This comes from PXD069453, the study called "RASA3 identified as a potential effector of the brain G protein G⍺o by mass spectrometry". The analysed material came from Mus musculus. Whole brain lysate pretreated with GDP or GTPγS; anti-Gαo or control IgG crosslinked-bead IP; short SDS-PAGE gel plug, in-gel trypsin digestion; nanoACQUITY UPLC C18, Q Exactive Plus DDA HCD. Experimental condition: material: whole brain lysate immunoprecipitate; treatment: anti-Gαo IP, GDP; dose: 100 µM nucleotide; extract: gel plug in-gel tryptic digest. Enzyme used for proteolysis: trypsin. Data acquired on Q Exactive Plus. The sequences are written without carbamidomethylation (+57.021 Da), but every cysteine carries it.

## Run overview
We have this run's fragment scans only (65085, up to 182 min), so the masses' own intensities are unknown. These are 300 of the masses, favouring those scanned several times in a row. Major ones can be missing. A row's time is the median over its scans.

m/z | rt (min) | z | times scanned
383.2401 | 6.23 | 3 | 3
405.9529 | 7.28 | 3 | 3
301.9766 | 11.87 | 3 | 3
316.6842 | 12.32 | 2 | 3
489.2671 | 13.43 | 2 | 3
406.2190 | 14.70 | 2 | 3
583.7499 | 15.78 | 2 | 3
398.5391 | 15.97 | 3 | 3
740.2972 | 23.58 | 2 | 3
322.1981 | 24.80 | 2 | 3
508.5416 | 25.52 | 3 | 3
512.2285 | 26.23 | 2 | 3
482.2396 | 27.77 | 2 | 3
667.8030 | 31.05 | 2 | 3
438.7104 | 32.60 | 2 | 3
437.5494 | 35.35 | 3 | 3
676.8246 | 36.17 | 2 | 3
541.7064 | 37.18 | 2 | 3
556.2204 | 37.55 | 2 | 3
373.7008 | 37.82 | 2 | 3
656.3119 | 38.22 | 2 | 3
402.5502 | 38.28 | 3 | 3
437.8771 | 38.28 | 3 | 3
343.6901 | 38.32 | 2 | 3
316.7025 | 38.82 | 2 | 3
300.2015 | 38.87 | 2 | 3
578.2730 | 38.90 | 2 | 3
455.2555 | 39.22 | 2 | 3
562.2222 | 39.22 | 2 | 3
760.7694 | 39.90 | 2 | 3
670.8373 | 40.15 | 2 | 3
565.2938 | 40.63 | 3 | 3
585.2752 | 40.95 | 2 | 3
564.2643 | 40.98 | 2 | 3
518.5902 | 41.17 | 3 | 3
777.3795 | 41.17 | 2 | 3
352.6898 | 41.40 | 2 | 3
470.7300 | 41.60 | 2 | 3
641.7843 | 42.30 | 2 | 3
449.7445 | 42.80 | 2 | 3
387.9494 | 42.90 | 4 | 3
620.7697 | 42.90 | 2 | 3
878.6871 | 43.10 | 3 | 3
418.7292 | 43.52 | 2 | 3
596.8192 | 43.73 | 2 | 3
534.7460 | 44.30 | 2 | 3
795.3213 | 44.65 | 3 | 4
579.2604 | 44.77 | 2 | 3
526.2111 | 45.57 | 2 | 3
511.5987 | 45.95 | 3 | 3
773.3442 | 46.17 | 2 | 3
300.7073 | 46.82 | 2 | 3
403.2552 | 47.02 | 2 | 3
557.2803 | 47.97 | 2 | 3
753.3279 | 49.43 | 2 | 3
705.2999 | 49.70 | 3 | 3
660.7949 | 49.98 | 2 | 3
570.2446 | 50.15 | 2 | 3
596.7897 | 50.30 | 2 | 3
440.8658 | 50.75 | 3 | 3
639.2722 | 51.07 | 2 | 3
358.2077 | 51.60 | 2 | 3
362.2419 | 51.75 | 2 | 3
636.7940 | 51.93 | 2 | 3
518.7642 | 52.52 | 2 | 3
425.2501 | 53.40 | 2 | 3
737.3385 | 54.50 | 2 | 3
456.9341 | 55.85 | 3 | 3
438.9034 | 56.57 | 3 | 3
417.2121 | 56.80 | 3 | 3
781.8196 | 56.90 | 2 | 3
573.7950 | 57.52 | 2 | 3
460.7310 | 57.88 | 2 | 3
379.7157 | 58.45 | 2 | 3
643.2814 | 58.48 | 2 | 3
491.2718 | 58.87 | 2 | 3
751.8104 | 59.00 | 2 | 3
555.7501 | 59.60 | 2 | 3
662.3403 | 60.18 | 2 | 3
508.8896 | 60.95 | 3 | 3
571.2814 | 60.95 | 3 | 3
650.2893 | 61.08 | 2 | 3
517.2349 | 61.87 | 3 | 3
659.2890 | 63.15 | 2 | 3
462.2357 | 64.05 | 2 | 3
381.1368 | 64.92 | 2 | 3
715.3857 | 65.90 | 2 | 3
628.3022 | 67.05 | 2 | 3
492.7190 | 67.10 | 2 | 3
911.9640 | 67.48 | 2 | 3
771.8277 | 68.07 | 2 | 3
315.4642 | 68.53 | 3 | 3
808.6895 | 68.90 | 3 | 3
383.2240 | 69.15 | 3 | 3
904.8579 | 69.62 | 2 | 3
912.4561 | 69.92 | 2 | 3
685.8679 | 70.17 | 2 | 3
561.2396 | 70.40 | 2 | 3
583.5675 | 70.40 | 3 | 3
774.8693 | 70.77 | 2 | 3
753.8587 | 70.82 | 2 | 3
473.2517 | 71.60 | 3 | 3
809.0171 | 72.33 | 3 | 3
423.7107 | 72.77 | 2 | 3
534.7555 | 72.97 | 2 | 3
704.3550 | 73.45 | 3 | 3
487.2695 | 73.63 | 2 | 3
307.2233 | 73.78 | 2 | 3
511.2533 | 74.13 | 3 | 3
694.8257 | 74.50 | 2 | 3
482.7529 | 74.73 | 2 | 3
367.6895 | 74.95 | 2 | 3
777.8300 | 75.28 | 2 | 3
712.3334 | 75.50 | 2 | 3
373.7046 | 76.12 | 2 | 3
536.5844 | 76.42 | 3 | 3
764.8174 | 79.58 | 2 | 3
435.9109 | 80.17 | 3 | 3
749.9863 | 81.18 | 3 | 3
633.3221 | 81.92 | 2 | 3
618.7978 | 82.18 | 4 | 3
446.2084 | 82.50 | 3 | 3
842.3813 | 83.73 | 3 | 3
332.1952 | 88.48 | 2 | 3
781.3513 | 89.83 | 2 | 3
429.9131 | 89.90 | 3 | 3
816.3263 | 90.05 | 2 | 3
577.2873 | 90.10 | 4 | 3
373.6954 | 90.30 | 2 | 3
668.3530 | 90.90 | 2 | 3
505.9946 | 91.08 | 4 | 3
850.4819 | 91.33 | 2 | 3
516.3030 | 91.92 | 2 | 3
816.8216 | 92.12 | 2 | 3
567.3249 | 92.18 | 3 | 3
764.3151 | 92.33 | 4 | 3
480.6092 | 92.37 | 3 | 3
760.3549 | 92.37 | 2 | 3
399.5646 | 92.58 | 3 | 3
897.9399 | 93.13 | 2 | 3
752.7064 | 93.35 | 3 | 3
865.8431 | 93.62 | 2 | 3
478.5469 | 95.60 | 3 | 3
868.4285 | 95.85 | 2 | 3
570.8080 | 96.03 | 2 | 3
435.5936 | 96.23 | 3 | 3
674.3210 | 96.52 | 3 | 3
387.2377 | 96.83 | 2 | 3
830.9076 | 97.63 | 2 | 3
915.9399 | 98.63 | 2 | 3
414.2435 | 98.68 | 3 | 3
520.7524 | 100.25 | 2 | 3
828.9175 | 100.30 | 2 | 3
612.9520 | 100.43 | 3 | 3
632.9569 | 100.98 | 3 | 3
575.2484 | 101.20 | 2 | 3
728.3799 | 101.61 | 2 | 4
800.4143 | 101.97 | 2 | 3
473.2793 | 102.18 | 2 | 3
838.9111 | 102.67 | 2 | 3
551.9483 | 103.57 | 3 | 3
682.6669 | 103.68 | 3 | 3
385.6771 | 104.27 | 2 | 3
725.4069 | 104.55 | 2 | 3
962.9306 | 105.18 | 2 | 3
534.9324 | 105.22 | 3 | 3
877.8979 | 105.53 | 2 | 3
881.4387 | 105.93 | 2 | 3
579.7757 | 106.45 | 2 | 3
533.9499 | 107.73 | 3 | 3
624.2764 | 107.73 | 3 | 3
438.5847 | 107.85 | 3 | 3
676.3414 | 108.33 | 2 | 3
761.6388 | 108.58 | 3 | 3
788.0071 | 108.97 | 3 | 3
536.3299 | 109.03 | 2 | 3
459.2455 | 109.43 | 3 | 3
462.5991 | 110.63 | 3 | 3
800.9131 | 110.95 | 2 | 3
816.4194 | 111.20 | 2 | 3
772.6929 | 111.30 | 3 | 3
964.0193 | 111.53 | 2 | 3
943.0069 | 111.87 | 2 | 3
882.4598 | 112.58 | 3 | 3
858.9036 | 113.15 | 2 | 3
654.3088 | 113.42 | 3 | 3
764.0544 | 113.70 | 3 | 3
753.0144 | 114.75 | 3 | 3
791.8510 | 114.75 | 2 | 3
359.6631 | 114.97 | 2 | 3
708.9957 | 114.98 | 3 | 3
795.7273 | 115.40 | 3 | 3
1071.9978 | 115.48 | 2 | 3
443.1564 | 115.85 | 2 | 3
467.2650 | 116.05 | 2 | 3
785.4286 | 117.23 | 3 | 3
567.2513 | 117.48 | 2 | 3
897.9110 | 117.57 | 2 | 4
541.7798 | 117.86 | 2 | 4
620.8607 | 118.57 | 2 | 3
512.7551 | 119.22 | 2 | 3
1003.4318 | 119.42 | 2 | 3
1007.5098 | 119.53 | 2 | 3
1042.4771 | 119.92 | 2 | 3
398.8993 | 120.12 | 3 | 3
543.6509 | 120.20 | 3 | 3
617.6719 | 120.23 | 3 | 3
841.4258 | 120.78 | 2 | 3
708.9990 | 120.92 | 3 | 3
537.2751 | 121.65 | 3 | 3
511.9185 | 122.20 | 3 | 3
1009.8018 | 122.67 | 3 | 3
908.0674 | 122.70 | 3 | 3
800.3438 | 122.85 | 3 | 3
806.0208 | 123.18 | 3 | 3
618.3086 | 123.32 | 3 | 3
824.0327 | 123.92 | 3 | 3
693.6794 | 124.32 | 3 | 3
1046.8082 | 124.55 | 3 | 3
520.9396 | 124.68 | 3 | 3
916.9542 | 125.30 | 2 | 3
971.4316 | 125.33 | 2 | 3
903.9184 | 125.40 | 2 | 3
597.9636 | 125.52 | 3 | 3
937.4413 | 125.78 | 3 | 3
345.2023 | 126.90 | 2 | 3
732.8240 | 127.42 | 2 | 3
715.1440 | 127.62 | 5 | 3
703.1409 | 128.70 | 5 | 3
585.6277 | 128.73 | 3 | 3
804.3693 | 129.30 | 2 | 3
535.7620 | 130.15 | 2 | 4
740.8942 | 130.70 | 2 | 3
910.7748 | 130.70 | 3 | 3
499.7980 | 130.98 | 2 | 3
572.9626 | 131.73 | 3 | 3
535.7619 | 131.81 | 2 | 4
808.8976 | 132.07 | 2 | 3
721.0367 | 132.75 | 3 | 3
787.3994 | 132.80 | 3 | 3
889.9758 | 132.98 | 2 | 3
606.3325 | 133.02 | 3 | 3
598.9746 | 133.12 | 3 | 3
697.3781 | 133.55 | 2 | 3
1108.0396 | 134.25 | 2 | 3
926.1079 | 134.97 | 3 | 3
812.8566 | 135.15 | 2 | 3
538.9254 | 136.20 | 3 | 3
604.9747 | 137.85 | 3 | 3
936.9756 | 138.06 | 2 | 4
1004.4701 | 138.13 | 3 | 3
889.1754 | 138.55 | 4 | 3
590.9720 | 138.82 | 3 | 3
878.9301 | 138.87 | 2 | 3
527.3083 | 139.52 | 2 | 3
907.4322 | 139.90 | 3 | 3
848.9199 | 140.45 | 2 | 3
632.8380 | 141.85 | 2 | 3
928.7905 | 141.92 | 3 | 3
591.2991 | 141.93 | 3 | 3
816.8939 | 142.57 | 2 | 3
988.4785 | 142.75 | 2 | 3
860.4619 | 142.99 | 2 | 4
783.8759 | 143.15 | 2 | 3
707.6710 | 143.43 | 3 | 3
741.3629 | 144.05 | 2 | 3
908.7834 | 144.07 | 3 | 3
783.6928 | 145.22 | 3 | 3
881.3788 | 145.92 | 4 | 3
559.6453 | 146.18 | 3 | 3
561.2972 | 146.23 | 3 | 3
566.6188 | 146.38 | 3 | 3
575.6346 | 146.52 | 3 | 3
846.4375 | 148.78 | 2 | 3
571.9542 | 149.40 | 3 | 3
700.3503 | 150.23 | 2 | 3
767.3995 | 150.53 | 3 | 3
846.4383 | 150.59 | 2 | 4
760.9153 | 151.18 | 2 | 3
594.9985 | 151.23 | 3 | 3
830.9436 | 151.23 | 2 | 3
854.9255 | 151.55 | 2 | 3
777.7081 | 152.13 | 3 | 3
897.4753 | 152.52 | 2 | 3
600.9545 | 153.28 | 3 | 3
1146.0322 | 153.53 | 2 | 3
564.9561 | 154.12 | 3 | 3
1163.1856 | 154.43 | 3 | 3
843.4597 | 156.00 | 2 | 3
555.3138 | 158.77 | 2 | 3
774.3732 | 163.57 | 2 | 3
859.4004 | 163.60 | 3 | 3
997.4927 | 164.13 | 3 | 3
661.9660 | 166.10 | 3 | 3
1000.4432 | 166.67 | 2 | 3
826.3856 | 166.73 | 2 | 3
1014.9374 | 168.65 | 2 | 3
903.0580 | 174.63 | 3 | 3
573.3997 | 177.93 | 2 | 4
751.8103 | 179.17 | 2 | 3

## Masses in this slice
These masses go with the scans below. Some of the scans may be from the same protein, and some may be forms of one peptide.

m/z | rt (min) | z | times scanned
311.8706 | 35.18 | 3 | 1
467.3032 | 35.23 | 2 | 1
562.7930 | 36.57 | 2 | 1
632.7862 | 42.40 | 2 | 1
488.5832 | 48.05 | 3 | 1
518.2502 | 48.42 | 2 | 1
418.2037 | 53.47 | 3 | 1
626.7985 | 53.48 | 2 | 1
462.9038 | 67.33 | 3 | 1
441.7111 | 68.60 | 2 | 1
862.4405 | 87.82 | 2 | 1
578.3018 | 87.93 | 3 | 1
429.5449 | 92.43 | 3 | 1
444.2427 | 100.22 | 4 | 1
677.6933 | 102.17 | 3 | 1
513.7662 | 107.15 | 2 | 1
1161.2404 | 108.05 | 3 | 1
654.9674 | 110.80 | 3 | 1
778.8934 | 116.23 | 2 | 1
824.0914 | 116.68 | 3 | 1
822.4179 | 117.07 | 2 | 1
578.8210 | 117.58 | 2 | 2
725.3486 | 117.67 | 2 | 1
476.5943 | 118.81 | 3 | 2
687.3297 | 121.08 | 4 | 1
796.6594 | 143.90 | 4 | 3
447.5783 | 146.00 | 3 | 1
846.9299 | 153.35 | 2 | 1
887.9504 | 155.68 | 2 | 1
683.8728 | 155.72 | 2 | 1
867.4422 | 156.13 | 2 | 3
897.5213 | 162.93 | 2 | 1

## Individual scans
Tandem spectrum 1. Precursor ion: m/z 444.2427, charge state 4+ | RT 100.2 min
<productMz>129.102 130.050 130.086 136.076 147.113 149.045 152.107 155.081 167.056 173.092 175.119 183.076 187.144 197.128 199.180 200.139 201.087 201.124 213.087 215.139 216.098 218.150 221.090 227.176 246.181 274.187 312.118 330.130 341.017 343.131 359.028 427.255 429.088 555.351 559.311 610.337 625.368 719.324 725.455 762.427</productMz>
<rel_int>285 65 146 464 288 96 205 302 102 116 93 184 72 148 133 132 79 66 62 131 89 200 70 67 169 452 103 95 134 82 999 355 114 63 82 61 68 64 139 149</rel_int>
Peak labels: y1-H2O 129.10; y1-NH3 130.09; y1 147.11; a2 173.09; b2-H2O 183.08; b2 201.09; y2 246.18; b3-H2O 312.12; b3 330.13; internal AELL 427.26; y9^2 559.31; y5 625.37; y6 762.43
Interpretation: EAELLTNLQHEHIVK (prob. 0.99)

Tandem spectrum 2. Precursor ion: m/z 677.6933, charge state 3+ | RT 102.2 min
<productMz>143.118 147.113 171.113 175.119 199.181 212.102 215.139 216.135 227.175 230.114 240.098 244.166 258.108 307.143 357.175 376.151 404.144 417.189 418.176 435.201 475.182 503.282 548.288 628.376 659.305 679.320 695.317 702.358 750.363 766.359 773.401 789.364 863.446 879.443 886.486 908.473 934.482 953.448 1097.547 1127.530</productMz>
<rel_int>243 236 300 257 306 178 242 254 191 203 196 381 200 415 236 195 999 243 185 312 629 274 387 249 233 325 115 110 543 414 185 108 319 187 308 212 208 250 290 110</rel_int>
Peak labels: y1 147.11; b2 216.14; y4 503.28; y16^2 908.47; b17-NH3^2 934.48
Interpretation: SKEELSQAEKDLAVLQDK (prob. 0.60)

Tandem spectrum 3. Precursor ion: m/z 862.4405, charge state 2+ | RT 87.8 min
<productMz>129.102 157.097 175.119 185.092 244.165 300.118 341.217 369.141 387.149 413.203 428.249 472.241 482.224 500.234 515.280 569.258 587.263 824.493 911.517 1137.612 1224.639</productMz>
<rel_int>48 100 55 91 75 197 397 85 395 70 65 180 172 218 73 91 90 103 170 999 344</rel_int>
Peak labels: y1-H2O 129.10; a2 157.10; b2 185.09; y2 244.17; internal PSD 300.12; y3 341.22; b4-H2O 369.14; b4 387.15; internal PSDL 413.20; y4 428.25; a5 472.24; b5-H2O 482.22; b5 500.23; y5 515.28; b6-H2O 569.26; b6 587.26; y8 824.49; y9 911.52; y11 1137.61; y12 1224.64
Interpretation: SPSDLSPESPVLSSPPK (prob. 0.99)

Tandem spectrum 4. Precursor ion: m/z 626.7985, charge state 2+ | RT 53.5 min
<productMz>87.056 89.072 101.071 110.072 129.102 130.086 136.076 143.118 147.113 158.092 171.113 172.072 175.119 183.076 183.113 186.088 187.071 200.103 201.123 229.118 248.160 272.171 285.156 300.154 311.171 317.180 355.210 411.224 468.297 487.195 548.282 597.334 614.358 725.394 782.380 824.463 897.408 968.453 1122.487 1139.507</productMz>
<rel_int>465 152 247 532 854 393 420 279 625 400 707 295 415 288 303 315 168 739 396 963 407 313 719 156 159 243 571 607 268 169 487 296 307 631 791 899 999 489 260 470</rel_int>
Peak labels: imm. N 87.06; imm. H 110.07; y1-H2O 129.10; y1-NH3 130.09; imm. Y 136.08; a2 143.12; y1 147.11; internal NA-CO 158.09; b2 171.11; internal GN 172.07; internal NA 186.09; internal AD 187.07; y2 248.16; b3 285.16; y3 411.22; internal DSFH 487.20; y4 548.28; y6 782.38; y7 897.41; y8 968.45; y10-NH3 1122.49; y10 1139.51
Interpretation: LGNADSFHYTK (prob. 0.99)

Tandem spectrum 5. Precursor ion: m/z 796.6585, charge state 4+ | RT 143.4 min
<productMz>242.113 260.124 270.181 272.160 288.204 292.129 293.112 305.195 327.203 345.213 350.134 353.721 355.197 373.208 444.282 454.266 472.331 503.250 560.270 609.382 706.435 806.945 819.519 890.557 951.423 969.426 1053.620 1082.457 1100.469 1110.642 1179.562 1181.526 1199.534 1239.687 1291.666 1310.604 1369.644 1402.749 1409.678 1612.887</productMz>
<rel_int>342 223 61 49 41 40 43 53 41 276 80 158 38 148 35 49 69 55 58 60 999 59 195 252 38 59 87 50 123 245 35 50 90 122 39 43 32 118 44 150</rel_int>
Peak labels: b3-H2O 242.11; b3 260.12; internal GIV 270.18; internal TGI 272.16; y2 288.20; internal GYA 292.13; internal YE 293.11; y5^2 305.20; a4 345.21; internal YEG 350.13; y6^2 353.72; b4-H2O 355.20; b4 373.21; b5-H2O 454.27; internal PIYE 503.25; internal PIYEG 560.27; y5 609.38; y6 706.44; y14^2 806.95; y7 819.52; y8 890.56; y9 1053.62; y10 1110.64; y11 1239.69; y12 1402.75; y14 1612.89
Interpretation: TTGIVMDSGDGVTHTVPIYEGYALPHAILR (prob. 0.90)

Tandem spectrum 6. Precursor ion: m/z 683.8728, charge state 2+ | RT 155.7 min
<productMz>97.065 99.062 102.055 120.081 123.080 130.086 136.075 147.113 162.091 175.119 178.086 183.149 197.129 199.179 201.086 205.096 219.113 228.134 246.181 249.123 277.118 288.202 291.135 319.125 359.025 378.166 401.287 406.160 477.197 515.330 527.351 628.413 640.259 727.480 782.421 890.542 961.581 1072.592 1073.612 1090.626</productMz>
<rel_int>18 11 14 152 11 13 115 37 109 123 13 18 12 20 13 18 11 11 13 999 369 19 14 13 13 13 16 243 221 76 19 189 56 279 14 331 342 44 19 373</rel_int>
Peak labels: imm. E 102.06; imm. Y 136.08; y1 175.12; internal EA 201.09; internal LN 228.13; a2 249.12; b2 277.12; y2 288.20; a3 378.17; y3 401.29; b3 406.16; b4 477.20; y4 515.33; y5 628.41; b5 640.26; y6 727.48; y7 890.54; y8 961.58; y9 1090.63
Interpretation: [+26.0157]-SYEAYVLNIIR (prob. 0.75)

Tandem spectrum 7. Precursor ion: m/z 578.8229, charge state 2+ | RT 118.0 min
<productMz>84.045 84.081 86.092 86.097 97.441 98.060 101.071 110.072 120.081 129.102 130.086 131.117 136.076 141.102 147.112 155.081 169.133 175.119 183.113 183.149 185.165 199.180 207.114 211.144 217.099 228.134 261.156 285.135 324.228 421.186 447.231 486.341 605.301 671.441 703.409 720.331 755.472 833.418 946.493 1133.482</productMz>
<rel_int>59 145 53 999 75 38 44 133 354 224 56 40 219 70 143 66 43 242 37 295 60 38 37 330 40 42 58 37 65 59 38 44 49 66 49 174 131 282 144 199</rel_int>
Peak labels: imm. K-NH3 84.08; imm. L/I 86.10; y1-H2O 129.10; y1-NH3 130.09; y1 147.11; a2 183.15; b2 211.14; y2 261.16; b3 324.23; y3 421.19; y5 605.30; y6 720.33; y7 833.42; y8 946.49
Interpretation: LPLLDIACNK (prob. 0.99)

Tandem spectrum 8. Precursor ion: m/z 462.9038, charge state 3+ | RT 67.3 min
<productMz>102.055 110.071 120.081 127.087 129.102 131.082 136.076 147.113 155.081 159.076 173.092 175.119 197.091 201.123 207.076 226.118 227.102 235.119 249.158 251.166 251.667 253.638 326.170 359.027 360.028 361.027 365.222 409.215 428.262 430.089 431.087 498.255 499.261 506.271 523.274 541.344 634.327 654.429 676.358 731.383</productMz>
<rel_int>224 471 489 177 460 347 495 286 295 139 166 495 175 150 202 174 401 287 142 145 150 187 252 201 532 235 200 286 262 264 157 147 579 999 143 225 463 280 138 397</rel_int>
Peak labels: imm. E 102.06; a2 131.08; imm. Y 136.08; b2 159.08; y1 175.12; internal APG 226.12; y4^2 253.64; internal PEV 326.17; y3 409.22; internal PEVTA 498.26; y4 506.27; y6 634.33; y7 731.38
Interpretation: SAPEVTAPGAPAYR (prob. 0.90)

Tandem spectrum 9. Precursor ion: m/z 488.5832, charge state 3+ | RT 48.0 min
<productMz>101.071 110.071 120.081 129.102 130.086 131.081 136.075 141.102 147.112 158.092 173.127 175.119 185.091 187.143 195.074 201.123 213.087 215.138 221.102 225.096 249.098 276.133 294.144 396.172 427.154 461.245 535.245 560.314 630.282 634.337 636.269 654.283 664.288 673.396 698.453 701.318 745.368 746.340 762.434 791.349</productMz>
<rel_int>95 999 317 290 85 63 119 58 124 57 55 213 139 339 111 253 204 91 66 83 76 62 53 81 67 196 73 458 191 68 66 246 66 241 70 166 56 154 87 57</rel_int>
Peak labels: imm. Q 101.07; imm. H 110.07; y1-NH3 158.09; internal VT-CO 173.13; y1 175.12; internal VT 201.12; b2 225.10; b7^2 396.17; b4 427.15; y4 461.25; y5 560.31; b6-H2O 636.27; b6 654.28; y6 673.40; b7 791.35
Interpretation: HSSDINHLVTQGR (prob. 0.99)

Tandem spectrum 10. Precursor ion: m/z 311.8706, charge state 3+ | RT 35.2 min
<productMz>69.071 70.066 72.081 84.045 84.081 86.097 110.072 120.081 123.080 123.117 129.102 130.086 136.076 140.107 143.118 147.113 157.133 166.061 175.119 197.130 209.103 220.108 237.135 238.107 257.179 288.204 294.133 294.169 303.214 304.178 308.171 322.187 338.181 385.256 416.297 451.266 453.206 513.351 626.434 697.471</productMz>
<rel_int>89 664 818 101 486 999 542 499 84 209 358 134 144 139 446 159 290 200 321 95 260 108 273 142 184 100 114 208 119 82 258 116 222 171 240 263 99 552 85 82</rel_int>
Peak labels: imm. P 70.07; imm. V 72.08; imm. K-NH3 84.08; imm. L/I 86.10; imm. H 110.07; y1-H2O 129.10; y1-NH3 130.09; y1 147.11; b2 237.14; y2 303.21; b3 308.17; y3 416.30; y5 626.43; y6 697.47
Interpretation: HVAPLLRK (prob. 0.90); or HVALPLRK (prob. 0.05)
Two adjacent residues could be the other way round.

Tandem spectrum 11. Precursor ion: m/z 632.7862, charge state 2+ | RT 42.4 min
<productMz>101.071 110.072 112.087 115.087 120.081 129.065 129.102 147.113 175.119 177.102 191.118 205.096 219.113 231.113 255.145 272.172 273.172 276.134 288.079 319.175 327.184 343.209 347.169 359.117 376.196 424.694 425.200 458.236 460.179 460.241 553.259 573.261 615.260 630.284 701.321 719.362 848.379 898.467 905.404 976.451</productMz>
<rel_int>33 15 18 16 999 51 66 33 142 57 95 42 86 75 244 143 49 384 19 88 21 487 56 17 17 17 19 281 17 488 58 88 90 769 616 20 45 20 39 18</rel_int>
Peak labels: internal AG-CO 101.07; imm. R-NH3 112.09; imm. F 120.08; internal AG 129.07; y1 175.12; internal GF-CO 177.10; internal FA-CO 191.12; internal GF 205.10; internal FA 219.11; y2-NH3 255.15; y2 272.17; internal AGF 276.13; y3 343.21; internal AGFA 347.17; y8^2 424.69; y4 458.24; y5 573.26; y6 630.28; y7 701.32; y8 848.38; y9 905.40; y10 976.45
Interpretation: CKAGFAGDDAPR (prob. 0.80); or KCAGFAGDDAPR (prob. 0.10)
Two adjacent residues could be the other way round.

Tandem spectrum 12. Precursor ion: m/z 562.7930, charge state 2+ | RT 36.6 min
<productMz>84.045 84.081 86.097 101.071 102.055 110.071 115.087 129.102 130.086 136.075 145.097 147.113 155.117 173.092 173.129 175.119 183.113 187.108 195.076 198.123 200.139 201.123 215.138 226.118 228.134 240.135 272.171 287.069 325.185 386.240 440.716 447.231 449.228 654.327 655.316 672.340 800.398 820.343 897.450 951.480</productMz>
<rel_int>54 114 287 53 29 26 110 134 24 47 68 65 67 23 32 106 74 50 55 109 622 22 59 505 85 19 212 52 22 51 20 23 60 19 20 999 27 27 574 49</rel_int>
Peak labels: imm. Q-NH3 84.05; imm. L/I 86.10; imm. Q 101.07; y1 175.12; internal PQ-CO 198.12; a2 200.14; internal PQ 226.12; b2 228.13; b3 325.19; y8-NH3^2 440.72; y4 447.23; y8^2 449.23; y6-H2O 654.33; y6-NH3 655.32; y6 672.34; y7 800.40; y8 897.45
Interpretation: NLPQPQSGQR (prob. 0.99)

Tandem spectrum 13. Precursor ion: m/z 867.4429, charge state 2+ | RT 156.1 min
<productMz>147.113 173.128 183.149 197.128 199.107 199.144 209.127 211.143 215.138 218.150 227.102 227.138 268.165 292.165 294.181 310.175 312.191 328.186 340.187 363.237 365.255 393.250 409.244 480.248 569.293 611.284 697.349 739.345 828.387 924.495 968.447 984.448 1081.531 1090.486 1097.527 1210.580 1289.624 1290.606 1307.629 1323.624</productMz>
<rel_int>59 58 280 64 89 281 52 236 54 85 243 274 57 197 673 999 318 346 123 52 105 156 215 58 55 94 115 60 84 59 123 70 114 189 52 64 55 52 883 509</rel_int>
Peak labels: y1 147.11; internal VP 197.13; internal PE-CO 199.11; a2 199.14; b2-H2O 209.13; internal LT 215.14; y2 218.15; internal PE 227.10; b2 227.14; b3-H2O 310.18; b3 328.19; internal PEL 340.19; b4-H2O 409.24; y4 480.25; internal PELTQ 569.29; y5 611.28; internal PELTQQ 697.35; y6 739.35; y8 968.45; y9 1081.53; y10 1210.58; y11-H2O 1289.62; y11-NH3 1290.61; y11 1307.63
Interpretation: [+42.0106]-ALTVPELTQQMFDAK (prob. 0.85)

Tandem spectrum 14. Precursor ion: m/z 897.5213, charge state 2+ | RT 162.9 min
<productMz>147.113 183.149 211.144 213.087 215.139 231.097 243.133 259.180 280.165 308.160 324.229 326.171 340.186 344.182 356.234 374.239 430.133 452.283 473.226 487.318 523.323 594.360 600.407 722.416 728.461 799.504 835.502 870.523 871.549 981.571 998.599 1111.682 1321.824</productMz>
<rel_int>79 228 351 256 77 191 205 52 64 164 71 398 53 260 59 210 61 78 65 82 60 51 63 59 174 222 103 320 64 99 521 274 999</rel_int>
Peak labels: y1 147.11; internal PL-CO 183.15; internal PL 211.14; b2-H2O 213.09; internal TL 215.14; b2 231.10; internal LE 243.13; internal PLI 324.23; b3-H2O 326.17; internal LEP 340.19; b3 344.18; y3 374.24; internal PLIQ 452.28; b4 473.23; internal PLIQA 523.32; internal PLIQAA 594.36; y5 600.41; y6 728.46; y7 799.50; y9-NH3 981.57; y9 998.60; y10 1111.68; y12 1321.82
Interpretation: ETLEPLIQAAQLLQVK (prob. 0.99)

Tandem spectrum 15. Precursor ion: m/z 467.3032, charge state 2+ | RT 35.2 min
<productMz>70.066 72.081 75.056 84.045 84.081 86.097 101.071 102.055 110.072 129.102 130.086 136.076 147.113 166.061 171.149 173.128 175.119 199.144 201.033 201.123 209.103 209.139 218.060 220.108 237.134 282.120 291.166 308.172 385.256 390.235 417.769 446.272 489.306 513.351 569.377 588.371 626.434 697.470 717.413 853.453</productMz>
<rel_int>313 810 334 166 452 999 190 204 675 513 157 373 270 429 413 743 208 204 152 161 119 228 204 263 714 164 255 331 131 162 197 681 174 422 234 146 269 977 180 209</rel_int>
Same neutral mass as scan 10, in a different charge state and at about the same time. Shared peaks include that scan's b2, b3, y1, y5 and y6.
Peak labels: imm. P 70.07; imm. V 72.08; imm. K-NH3 84.08; imm. L/I 86.10; imm. H 110.07; y1-H2O 129.10; y1-NH3 130.09; y1 147.11; a2 209.14; b2 237.13; b3 308.17; y5 626.43; y6 697.47
Interpretation: HVAPLLRK (prob. 0.80)
Further peaks fit a co-eluting peptide: GCEVVVSGK (2+, m/z 467.74): b2 218.06; y3 291.17; y4 390.24; y5 489.31; y6 588.37; y7 717.41

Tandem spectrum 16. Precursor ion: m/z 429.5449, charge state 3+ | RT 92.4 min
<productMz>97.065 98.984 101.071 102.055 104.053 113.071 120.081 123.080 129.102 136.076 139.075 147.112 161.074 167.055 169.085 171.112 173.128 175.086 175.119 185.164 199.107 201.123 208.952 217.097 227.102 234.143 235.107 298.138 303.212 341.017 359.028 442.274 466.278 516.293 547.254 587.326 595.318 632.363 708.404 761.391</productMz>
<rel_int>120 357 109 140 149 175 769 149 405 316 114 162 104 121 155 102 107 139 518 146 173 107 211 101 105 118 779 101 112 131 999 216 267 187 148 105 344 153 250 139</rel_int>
Peak labels: imm. Q 101.07; imm. E 102.06; imm. M 104.05; imm. F 120.08; imm. Y 136.08; y1 175.12; a2 235.11; y2 303.21; y3 466.28; y4 595.32; y5 708.40
Interpretation: DFQGMLEYKR (prob. 0.99)

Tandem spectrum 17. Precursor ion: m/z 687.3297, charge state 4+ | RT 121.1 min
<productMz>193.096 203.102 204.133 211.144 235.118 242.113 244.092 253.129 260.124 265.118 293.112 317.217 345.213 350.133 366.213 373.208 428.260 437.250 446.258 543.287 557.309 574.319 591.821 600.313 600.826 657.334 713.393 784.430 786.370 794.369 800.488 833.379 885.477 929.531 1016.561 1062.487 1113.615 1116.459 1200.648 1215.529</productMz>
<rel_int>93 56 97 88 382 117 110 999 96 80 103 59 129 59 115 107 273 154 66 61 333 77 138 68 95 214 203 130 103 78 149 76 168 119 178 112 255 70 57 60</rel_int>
Peak labels: b2 203.10; y2-H2O 235.12; b3-H2O 242.11; y2 253.13; b3 260.12; a4 345.21; internal YEG 350.13; y3 366.21; b4 373.21; y4 437.25; y5 600.31; y6 657.33; y7 786.37; b16^2 794.37
Interpretation: TTGIVM[+15.9949]DSGDGVTHTVPIYEGYALPH (prob. 0.85)

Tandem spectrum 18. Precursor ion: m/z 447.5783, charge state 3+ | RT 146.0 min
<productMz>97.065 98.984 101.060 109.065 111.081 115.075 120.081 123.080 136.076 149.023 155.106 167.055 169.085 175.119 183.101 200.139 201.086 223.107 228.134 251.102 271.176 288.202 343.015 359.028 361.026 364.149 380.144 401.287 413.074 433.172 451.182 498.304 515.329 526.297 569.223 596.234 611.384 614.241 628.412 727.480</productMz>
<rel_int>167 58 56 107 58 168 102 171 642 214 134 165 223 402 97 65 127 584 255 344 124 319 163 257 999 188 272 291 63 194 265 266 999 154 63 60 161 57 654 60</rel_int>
Peak labels: imm. Y 136.08; y1 175.12; internal LN-CO 200.14; internal EA 201.09; a2 223.11; internal LN 228.13; b2 251.10; y2-NH3 271.18; y2 288.20; internal YEA 364.15; b3 380.14; y3 401.29; b4-H2O 433.17; b4 451.18; y4-NH3 498.30; y4 515.33; b5-H2O 596.23; y5-NH3 611.38; b5 614.24; y5 628.41; y6 727.48
Interpretation: SYEAYVLNIIR (prob. 0.99)

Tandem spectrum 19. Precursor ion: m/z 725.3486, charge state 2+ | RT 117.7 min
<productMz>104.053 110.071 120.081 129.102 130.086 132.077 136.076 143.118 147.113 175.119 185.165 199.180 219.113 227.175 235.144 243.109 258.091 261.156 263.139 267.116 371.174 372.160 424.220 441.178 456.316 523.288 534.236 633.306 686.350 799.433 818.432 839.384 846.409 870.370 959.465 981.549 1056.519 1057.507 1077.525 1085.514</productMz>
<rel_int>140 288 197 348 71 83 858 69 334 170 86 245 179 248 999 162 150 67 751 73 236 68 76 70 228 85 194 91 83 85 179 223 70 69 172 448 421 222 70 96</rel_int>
Peak labels: imm. M 104.05; y1-H2O 129.10; y1-NH3 130.09; imm. Y 136.08; y1 147.11; a2 235.14; internal PC 258.09; y2 261.16; b2 263.14; internal PCL 371.17; y3 424.22; y4 523.29; internal PCLY 534.24; internal PCLYV 633.31; y5 686.35; y6 799.43; y7 959.47; y8 1056.52
Interpretation: VYMPCLYVYNK (prob. 0.99)

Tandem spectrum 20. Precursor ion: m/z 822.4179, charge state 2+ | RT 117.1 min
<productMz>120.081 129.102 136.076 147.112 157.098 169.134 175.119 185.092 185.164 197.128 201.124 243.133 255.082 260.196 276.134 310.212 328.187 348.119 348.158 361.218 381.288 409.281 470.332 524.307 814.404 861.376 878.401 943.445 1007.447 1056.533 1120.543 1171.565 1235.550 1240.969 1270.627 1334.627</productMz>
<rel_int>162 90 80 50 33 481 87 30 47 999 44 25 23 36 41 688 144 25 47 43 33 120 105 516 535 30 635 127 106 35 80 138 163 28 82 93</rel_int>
Peak labels: a2 169.13; y1 175.12; b2 197.13; internal LE 243.13; b3 310.21; internal LVD 328.19; y3 361.22; a4 381.29; b4 409.28; b5 524.31; y8-CH4SO 814.40; y8-NH3 861.38; y8 878.40; y9-CH4SO 943.45; y9 1007.45; y10-CH4SO 1056.53; y11-CH4SO 1171.57; y11 1235.55; y12-CH4SO 1270.63; y12 1334.63
Interpretation: [+26.0157]-AVLVDLEPGTM[+15.9949]DSVR (prob. 0.55); or [+26.0157]-AVLVDLEP[+15.9949]GTMDSVR (prob. 0.35)
The doubt is over which residue is modified.

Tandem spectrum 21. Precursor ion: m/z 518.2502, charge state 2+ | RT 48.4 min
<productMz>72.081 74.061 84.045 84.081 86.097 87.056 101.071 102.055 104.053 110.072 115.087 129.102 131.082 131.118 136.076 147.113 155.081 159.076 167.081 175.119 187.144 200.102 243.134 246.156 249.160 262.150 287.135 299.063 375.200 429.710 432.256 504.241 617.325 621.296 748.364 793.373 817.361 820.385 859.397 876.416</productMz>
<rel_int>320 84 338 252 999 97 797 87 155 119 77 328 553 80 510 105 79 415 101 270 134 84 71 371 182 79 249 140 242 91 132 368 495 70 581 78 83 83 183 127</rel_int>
Peak labels: nothing assigned
Interpretation: no confident match

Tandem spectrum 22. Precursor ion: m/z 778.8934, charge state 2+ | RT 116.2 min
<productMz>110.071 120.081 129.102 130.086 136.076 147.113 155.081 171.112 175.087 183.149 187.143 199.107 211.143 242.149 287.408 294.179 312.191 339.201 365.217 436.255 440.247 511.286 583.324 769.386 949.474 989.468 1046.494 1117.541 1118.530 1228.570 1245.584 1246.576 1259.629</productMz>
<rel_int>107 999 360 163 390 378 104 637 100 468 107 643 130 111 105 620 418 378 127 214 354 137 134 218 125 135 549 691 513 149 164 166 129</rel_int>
Peak labels: imm. F 120.08; y1-H2O 129.10; y1-NH3 130.09; imm. Y 136.08; y1 147.11; a2 171.11; internal PI-CO 183.15; b2 199.11; internal PI 211.14; internal IQ 242.15; y2 294.18; b3 312.19; internal PIQ 339.20; y3 365.22; y4 436.26; b4 440.25; b5 511.29; y5 583.32; y7 769.39; y9 989.47; y10 1046.49; y11 1117.54; y12-NH3 1228.57; y12 1245.58; b13-NH3 1246.58
Interpretation: TPIQAGGYGEFAAFK (prob. 0.99)

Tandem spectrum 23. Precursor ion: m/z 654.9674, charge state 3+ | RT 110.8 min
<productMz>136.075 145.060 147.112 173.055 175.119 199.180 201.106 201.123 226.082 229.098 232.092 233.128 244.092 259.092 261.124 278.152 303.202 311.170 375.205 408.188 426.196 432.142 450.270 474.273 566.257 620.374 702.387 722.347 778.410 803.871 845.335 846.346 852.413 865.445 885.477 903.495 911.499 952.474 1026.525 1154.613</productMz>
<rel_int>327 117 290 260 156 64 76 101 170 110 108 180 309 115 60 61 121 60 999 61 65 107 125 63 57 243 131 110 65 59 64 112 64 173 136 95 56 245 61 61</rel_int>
Peak labels: imm. Y 136.08; a2 145.06; y1 147.11; b2 173.06; a3 232.09; y3 303.20; y4 450.27; y6 620.37; y12^2 722.35; y13^2 803.87; y14^2 852.41; y8 911.50; y9 1026.53; y10 1154.61
Interpretation: DGSPYCEKDYQGLFGVK (prob. 0.99)

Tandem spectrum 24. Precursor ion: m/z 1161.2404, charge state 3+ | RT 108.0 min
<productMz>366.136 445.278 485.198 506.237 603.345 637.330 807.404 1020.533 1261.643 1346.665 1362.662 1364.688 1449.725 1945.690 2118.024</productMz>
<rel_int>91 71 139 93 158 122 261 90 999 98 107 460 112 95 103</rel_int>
Peak labels: y4 445.28; internal PGTND 485.20; b5-H2O 506.24; y6 603.35; b6 637.33; b8-H2O 807.40; y11 1020.53; y14 1261.64; b14-H2O 1346.67; y15 1362.66; b14 1364.69; y16 1449.73; y23 2118.02
Interpretation: DVHTALSTPGSGQLPGTNDLASTPGSGSSSVSAGLQK (prob. 0.60)

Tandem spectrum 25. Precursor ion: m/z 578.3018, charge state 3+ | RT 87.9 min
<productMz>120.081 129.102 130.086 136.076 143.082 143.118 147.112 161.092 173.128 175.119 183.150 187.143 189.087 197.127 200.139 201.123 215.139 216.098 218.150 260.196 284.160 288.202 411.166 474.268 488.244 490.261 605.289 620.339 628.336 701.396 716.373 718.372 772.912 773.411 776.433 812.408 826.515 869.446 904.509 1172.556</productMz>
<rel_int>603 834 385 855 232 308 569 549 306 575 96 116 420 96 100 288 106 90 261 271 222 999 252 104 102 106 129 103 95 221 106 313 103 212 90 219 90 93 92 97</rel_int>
Peak labels: y1-H2O 129.10; y1-NH3 130.09; y1 147.11; a2 161.09; b2 189.09; y2 260.20; b3-H2O 284.16; y6 620.34; y14^2 716.37; y15^2 772.91
Interpretation: TSILRPGGSEDASAMLK (prob. 0.90)

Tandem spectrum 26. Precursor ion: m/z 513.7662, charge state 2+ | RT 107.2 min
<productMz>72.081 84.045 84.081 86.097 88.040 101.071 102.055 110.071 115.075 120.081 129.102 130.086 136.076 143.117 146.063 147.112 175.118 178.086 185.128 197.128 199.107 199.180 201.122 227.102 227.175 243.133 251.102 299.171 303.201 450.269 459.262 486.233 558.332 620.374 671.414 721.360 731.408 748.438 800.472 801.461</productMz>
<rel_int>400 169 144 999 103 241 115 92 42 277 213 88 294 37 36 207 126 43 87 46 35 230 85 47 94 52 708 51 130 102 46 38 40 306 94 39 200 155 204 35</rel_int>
Compared with scan 23, the neutral mass is about 936.36 Da lighter. The peaks in common include scan 23's y1, y3, y4 and y6.
Peak labels: imm. V 72.08; imm. Q-NH3 84.05; imm. K-NH3 84.08; imm. L/I 86.10; a1 88.04; imm. Q 101.07; imm. F 120.08; y1-H2O 129.10; y1-NH3 130.09; imm. Y 136.08; y1 147.11; a2 251.10; internal QGL 299.17; y3 303.20; y4 450.27; y6 620.37; y7-NH3 731.41; y7 748.44
Interpretation: DYQGLFGVK (prob. 0.99)

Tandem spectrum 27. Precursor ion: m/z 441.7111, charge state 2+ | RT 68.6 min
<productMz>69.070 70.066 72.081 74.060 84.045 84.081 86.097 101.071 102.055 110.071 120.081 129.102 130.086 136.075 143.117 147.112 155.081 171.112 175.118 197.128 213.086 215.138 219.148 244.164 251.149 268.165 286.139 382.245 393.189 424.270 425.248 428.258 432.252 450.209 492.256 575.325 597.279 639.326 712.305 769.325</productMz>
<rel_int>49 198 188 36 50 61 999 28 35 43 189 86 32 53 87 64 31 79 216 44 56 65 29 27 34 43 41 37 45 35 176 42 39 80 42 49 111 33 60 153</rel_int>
Peak labels: imm. L/I 86.10; imm. F 120.08; a2 143.12; b2 171.11; y1 175.12; b3 286.14; y3 393.19; y4 450.21; y5 597.28; y6 712.31; y7 769.33
Interpretation: IGDFGMSR (prob. 0.60); or IGDFGM[+15.9949]AR (prob. 0.40)
The evidence is split between these peptides.

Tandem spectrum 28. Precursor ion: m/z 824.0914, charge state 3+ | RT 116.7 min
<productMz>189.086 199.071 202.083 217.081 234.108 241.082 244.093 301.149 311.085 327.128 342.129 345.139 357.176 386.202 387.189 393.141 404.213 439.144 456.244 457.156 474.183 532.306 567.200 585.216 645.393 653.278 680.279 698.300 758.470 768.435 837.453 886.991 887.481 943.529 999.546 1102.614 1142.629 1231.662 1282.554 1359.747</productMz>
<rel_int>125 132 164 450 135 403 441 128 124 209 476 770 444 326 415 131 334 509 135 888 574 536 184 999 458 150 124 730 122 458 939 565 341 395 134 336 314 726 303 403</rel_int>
Peak labels: internal TD-CO 189.09; internal TD-H2O 199.07; internal SN 202.08; internal TD 217.08; b2 241.08; internal DQ 244.09; internal VSN 301.15; internal TDQ-H2O 327.13; b3 342.13; internal TDQ 345.14; internal DQL 357.18; y3-H2O 386.20; y3-NH3 387.19; y3 404.21; b4-H2O 439.14; internal DQLV 456.24; b4 457.16; internal ETDQ 474.18; y4 532.31; b5-H2O 567.20; b5 585.22; y5 645.39; b6 698.30; y6 758.47; y14^2 837.45; y15^2 886.99; y16^2 943.53; y9 1102.61; y10 1231.66; y11 1359.75
Interpretation: [-17.0265]-QETDQLVSNLKEENTLLKQEK (prob. 0.99)

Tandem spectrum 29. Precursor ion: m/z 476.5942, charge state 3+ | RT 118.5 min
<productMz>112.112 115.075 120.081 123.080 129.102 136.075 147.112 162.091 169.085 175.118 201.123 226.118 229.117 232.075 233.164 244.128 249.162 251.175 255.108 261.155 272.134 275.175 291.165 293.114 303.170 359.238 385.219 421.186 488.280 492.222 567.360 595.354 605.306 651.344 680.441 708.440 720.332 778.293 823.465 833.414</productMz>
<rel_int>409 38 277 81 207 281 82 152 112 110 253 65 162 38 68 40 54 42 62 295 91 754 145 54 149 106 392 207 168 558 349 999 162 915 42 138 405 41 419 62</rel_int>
Compared with scan 7, this peptide measures about 271.13 Da heavier. The peaks in common include scan 7's y1, y2, y3, y5, y6 and y7. Shifted by that mass: that scan's b3 to 595.35 (b5 here).
Peak labels: y1-H2O 129.10; y1 147.11; internal LD-CO 201.12; internal LD 229.12; internal AC 232.08; y2-NH3 244.13; b2-NH3 255.11; y2 261.16; b2 272.13; b3 385.22; y3 421.19; y4 492.22; a5 567.36; b5 595.35; y5 605.31; a6 680.44; b6 708.44; y6 720.33; b7 823.47; y7 833.41
Interpretation: DRLPLLDIACNK (prob. 0.99)

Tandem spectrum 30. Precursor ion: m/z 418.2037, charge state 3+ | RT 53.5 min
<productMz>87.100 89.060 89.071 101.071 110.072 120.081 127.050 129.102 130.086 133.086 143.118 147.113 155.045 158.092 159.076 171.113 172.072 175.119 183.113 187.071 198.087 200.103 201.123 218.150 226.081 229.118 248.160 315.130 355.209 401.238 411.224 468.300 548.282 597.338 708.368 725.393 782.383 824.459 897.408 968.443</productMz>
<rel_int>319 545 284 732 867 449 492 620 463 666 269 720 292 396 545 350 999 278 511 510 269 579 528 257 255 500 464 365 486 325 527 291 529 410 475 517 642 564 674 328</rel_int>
Same neutral mass as scan 4, at another charge and at about the same time. Shared peaks include that scan's b2, y1, y2, y3, y4, y6, y7 and y8.
Peak labels: imm. H 110.07; imm. F 120.08; y1-H2O 129.10; y1-NH3 130.09; a2 143.12; y1 147.11; b2 171.11; y2 248.16; y3 411.22; y4 548.28; y6 782.38; y7 897.41; y8 968.44
Interpretation: LGNADSFHYTK (prob. 0.99)

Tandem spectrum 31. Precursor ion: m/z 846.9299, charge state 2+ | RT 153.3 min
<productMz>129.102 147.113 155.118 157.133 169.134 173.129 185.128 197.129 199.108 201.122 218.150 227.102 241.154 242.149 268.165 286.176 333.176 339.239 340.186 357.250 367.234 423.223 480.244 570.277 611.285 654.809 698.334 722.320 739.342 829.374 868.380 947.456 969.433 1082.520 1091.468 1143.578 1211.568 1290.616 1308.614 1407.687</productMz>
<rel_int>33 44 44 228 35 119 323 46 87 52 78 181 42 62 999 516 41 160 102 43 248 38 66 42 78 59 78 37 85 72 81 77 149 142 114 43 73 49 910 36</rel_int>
Relative to scan 13, this peptide measures about 41.03 Da lighter. The peaks in common include scan 13's y1, y2, y4, y5 and y6.
Peak labels: y1-H2O 129.10; y1 147.11; a2 157.13; internal VP-CO 169.13; b2 185.13; internal VP 197.13; internal PE-CO 199.11; y2-NH3 201.12; y2 218.15; internal PE 227.10; b3-H2O 268.17; b3 286.18; y3 333.18; internal PEL 340.19; b4-H2O 367.23; y4 480.24; internal PELTQ[+0.9840] 570.28; y5 611.29; y11^2 654.81; internal PELTQ[+0.9840]Q 698.33; y6-NH3 722.32; y6 739.34; y7 868.38; y8 969.43; y9 1082.52; y10 1211.57; y11 1308.61; y12 1407.69
Interpretation: ALTVPELTQ[+0.9840]QMFDAK (prob. 0.95)

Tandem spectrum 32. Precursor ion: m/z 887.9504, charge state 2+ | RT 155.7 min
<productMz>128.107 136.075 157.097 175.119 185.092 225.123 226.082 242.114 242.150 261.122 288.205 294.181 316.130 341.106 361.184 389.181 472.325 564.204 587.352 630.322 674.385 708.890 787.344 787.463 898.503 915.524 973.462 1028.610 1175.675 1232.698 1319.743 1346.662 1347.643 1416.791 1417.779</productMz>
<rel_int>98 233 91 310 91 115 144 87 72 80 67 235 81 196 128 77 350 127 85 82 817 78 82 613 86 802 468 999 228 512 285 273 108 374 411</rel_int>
Peak labels: internal PS-CO 157.10; y1 175.12; internal PS 185.09; b2-H2O 226.08; internal PSG 242.11; internal LQ 242.15; y2 288.21; b3-H2O 341.11; internal PSGF 389.18; y4 472.33; y5 587.35; internal PSGFLQ 630.32; y6 674.39; y13^2 708.89; y7 787.46; y8-NH3 898.50; y8 915.52; y9 1028.61; y10 1175.68; y11 1232.70; y12 1319.74; y13 1416.79
Interpretation: ENDPSGFLQISDALIR (prob. 0.99)

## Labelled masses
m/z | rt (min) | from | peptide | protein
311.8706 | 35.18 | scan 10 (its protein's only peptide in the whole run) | HVAPLLRK | Mocos (rests on one peptide)
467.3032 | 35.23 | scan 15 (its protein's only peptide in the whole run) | HVAPLLRK (uncertain) | Mocos, if the peptide is right (rests on one peptide)
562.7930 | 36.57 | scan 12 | NLPQPQSGQR | Plxna1 (or a close relative)
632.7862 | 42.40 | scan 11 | CKAGFAGDDAPR (uncertain) | Actb (or a close relative), if the peptide is right
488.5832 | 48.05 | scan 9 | HSSDINHLVTQGR | Fnbp1l
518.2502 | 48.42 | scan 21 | unlabelled | -
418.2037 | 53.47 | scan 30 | LGNADSFHYTK | Myo5a
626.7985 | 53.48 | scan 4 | LGNADSFHYTK | Myo5a
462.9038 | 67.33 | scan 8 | SAPEVTAPGAPAYR | Myo5a
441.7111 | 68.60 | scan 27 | IGDFGMSR (uncertain) | Ntrk2 (or a close relative), if the peptide is right
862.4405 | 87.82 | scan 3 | SPSDLSPESPVLSSPPK | Stmn3
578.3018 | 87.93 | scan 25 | TSILRPGGSEDASAMLK | Thop1
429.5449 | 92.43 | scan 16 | DFQGMLEYKR | Myo5a
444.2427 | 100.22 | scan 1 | EAELLTNLQHEHIVK | Ntrk2 (or a close relative)
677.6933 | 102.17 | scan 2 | SKEELSQAEKDLAVLQDK (uncertain) | Dab2ip, if the peptide is right
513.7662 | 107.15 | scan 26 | DYQGLFGVK | Ablim1
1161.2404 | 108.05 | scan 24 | DVHTALSTPGSGQLPGTNDLASTPGSGSSSVSAGLQK (uncertain) | Dab2ip, if the peptide is right
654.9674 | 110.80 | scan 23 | DGSPYCEKDYQGLFGVK | Ablim1
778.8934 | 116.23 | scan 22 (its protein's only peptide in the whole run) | TPIQAGGYGEFAAFK | Braf (rests on one peptide)
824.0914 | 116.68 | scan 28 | [-17.0265]-QETDQLVSNLKEENTLLKQEK | Myo5a
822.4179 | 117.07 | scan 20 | [+26.0157]-AVLVDLEPGTM[+15.9949]DSVR (site uncertain) | Tubb4b (or a close relative)
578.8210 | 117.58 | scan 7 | LPLLDIACNK | Phyhip
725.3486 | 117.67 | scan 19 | VYMPCLYVYNK | Drg2
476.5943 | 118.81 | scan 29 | DRLPLLDIACNK | Phyhip
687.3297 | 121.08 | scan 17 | TTGIVM[+15.9949]DSGDGVTHTVPIYEGYALPH | Actb (or a close relative)
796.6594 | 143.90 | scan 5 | TTGIVMDSGDGVTHTVPIYEGYALPHAILR | Actb (or a close relative)
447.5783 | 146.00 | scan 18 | SYEAYVLNIIR | Atp1b1
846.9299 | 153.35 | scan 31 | ALTVPELTQ[+0.9840]QMFDAK | Tubb4b (or a close relative)
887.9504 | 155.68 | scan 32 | ENDPSGFLQISDALIR | Trim9
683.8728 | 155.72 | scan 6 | [+26.0157]-SYEAYVLNIIR (uncertain) | Atp1b1, if the peptide is right
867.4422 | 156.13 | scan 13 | [+42.0106]-ALTVPELTQQMFDAK | Tubb4b (or a close relative)
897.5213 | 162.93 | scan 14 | ETLEPLIQAAQLLQVK | Myo5a

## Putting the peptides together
- Scans 4, 8, 14, 16, 28 and 30: 5 peptides of Unconventional myosin-Va (Myo5a, Q99104). These scans cover residues 279-289, 1018-1038, 1233-1246, 1470-1479 and 1740-1755 of its 1853 residues.
- Scans 5 and 17: 2 peptides of Actin, cytoplasmic 1 (Actb, P60710). These scans cover residues 148-177 of its 375 residues. Each could also come from a close relative. Scan 11 may belong here too.
- Scans 7 and 29: 2 peptides of Phytanoyl-CoA hydroxylase-interacting protein (Phyhip, Q8K0S0). These scans cover residues 252-263 of its 330 residues.
- Scans 13, 20 and 31: 2 peptides of Tubulin beta-4B chain (Tubb4b, P68372). These scans cover residues 63-77 and 283-297 of its 445 residues. Each could also come from a close relative.
- Scans 23 and 26: 2 peptides of Actin-binding LIM protein 1 (Ablim1, Q8K4G5). These scans cover residues 268-284 of its 861 residues.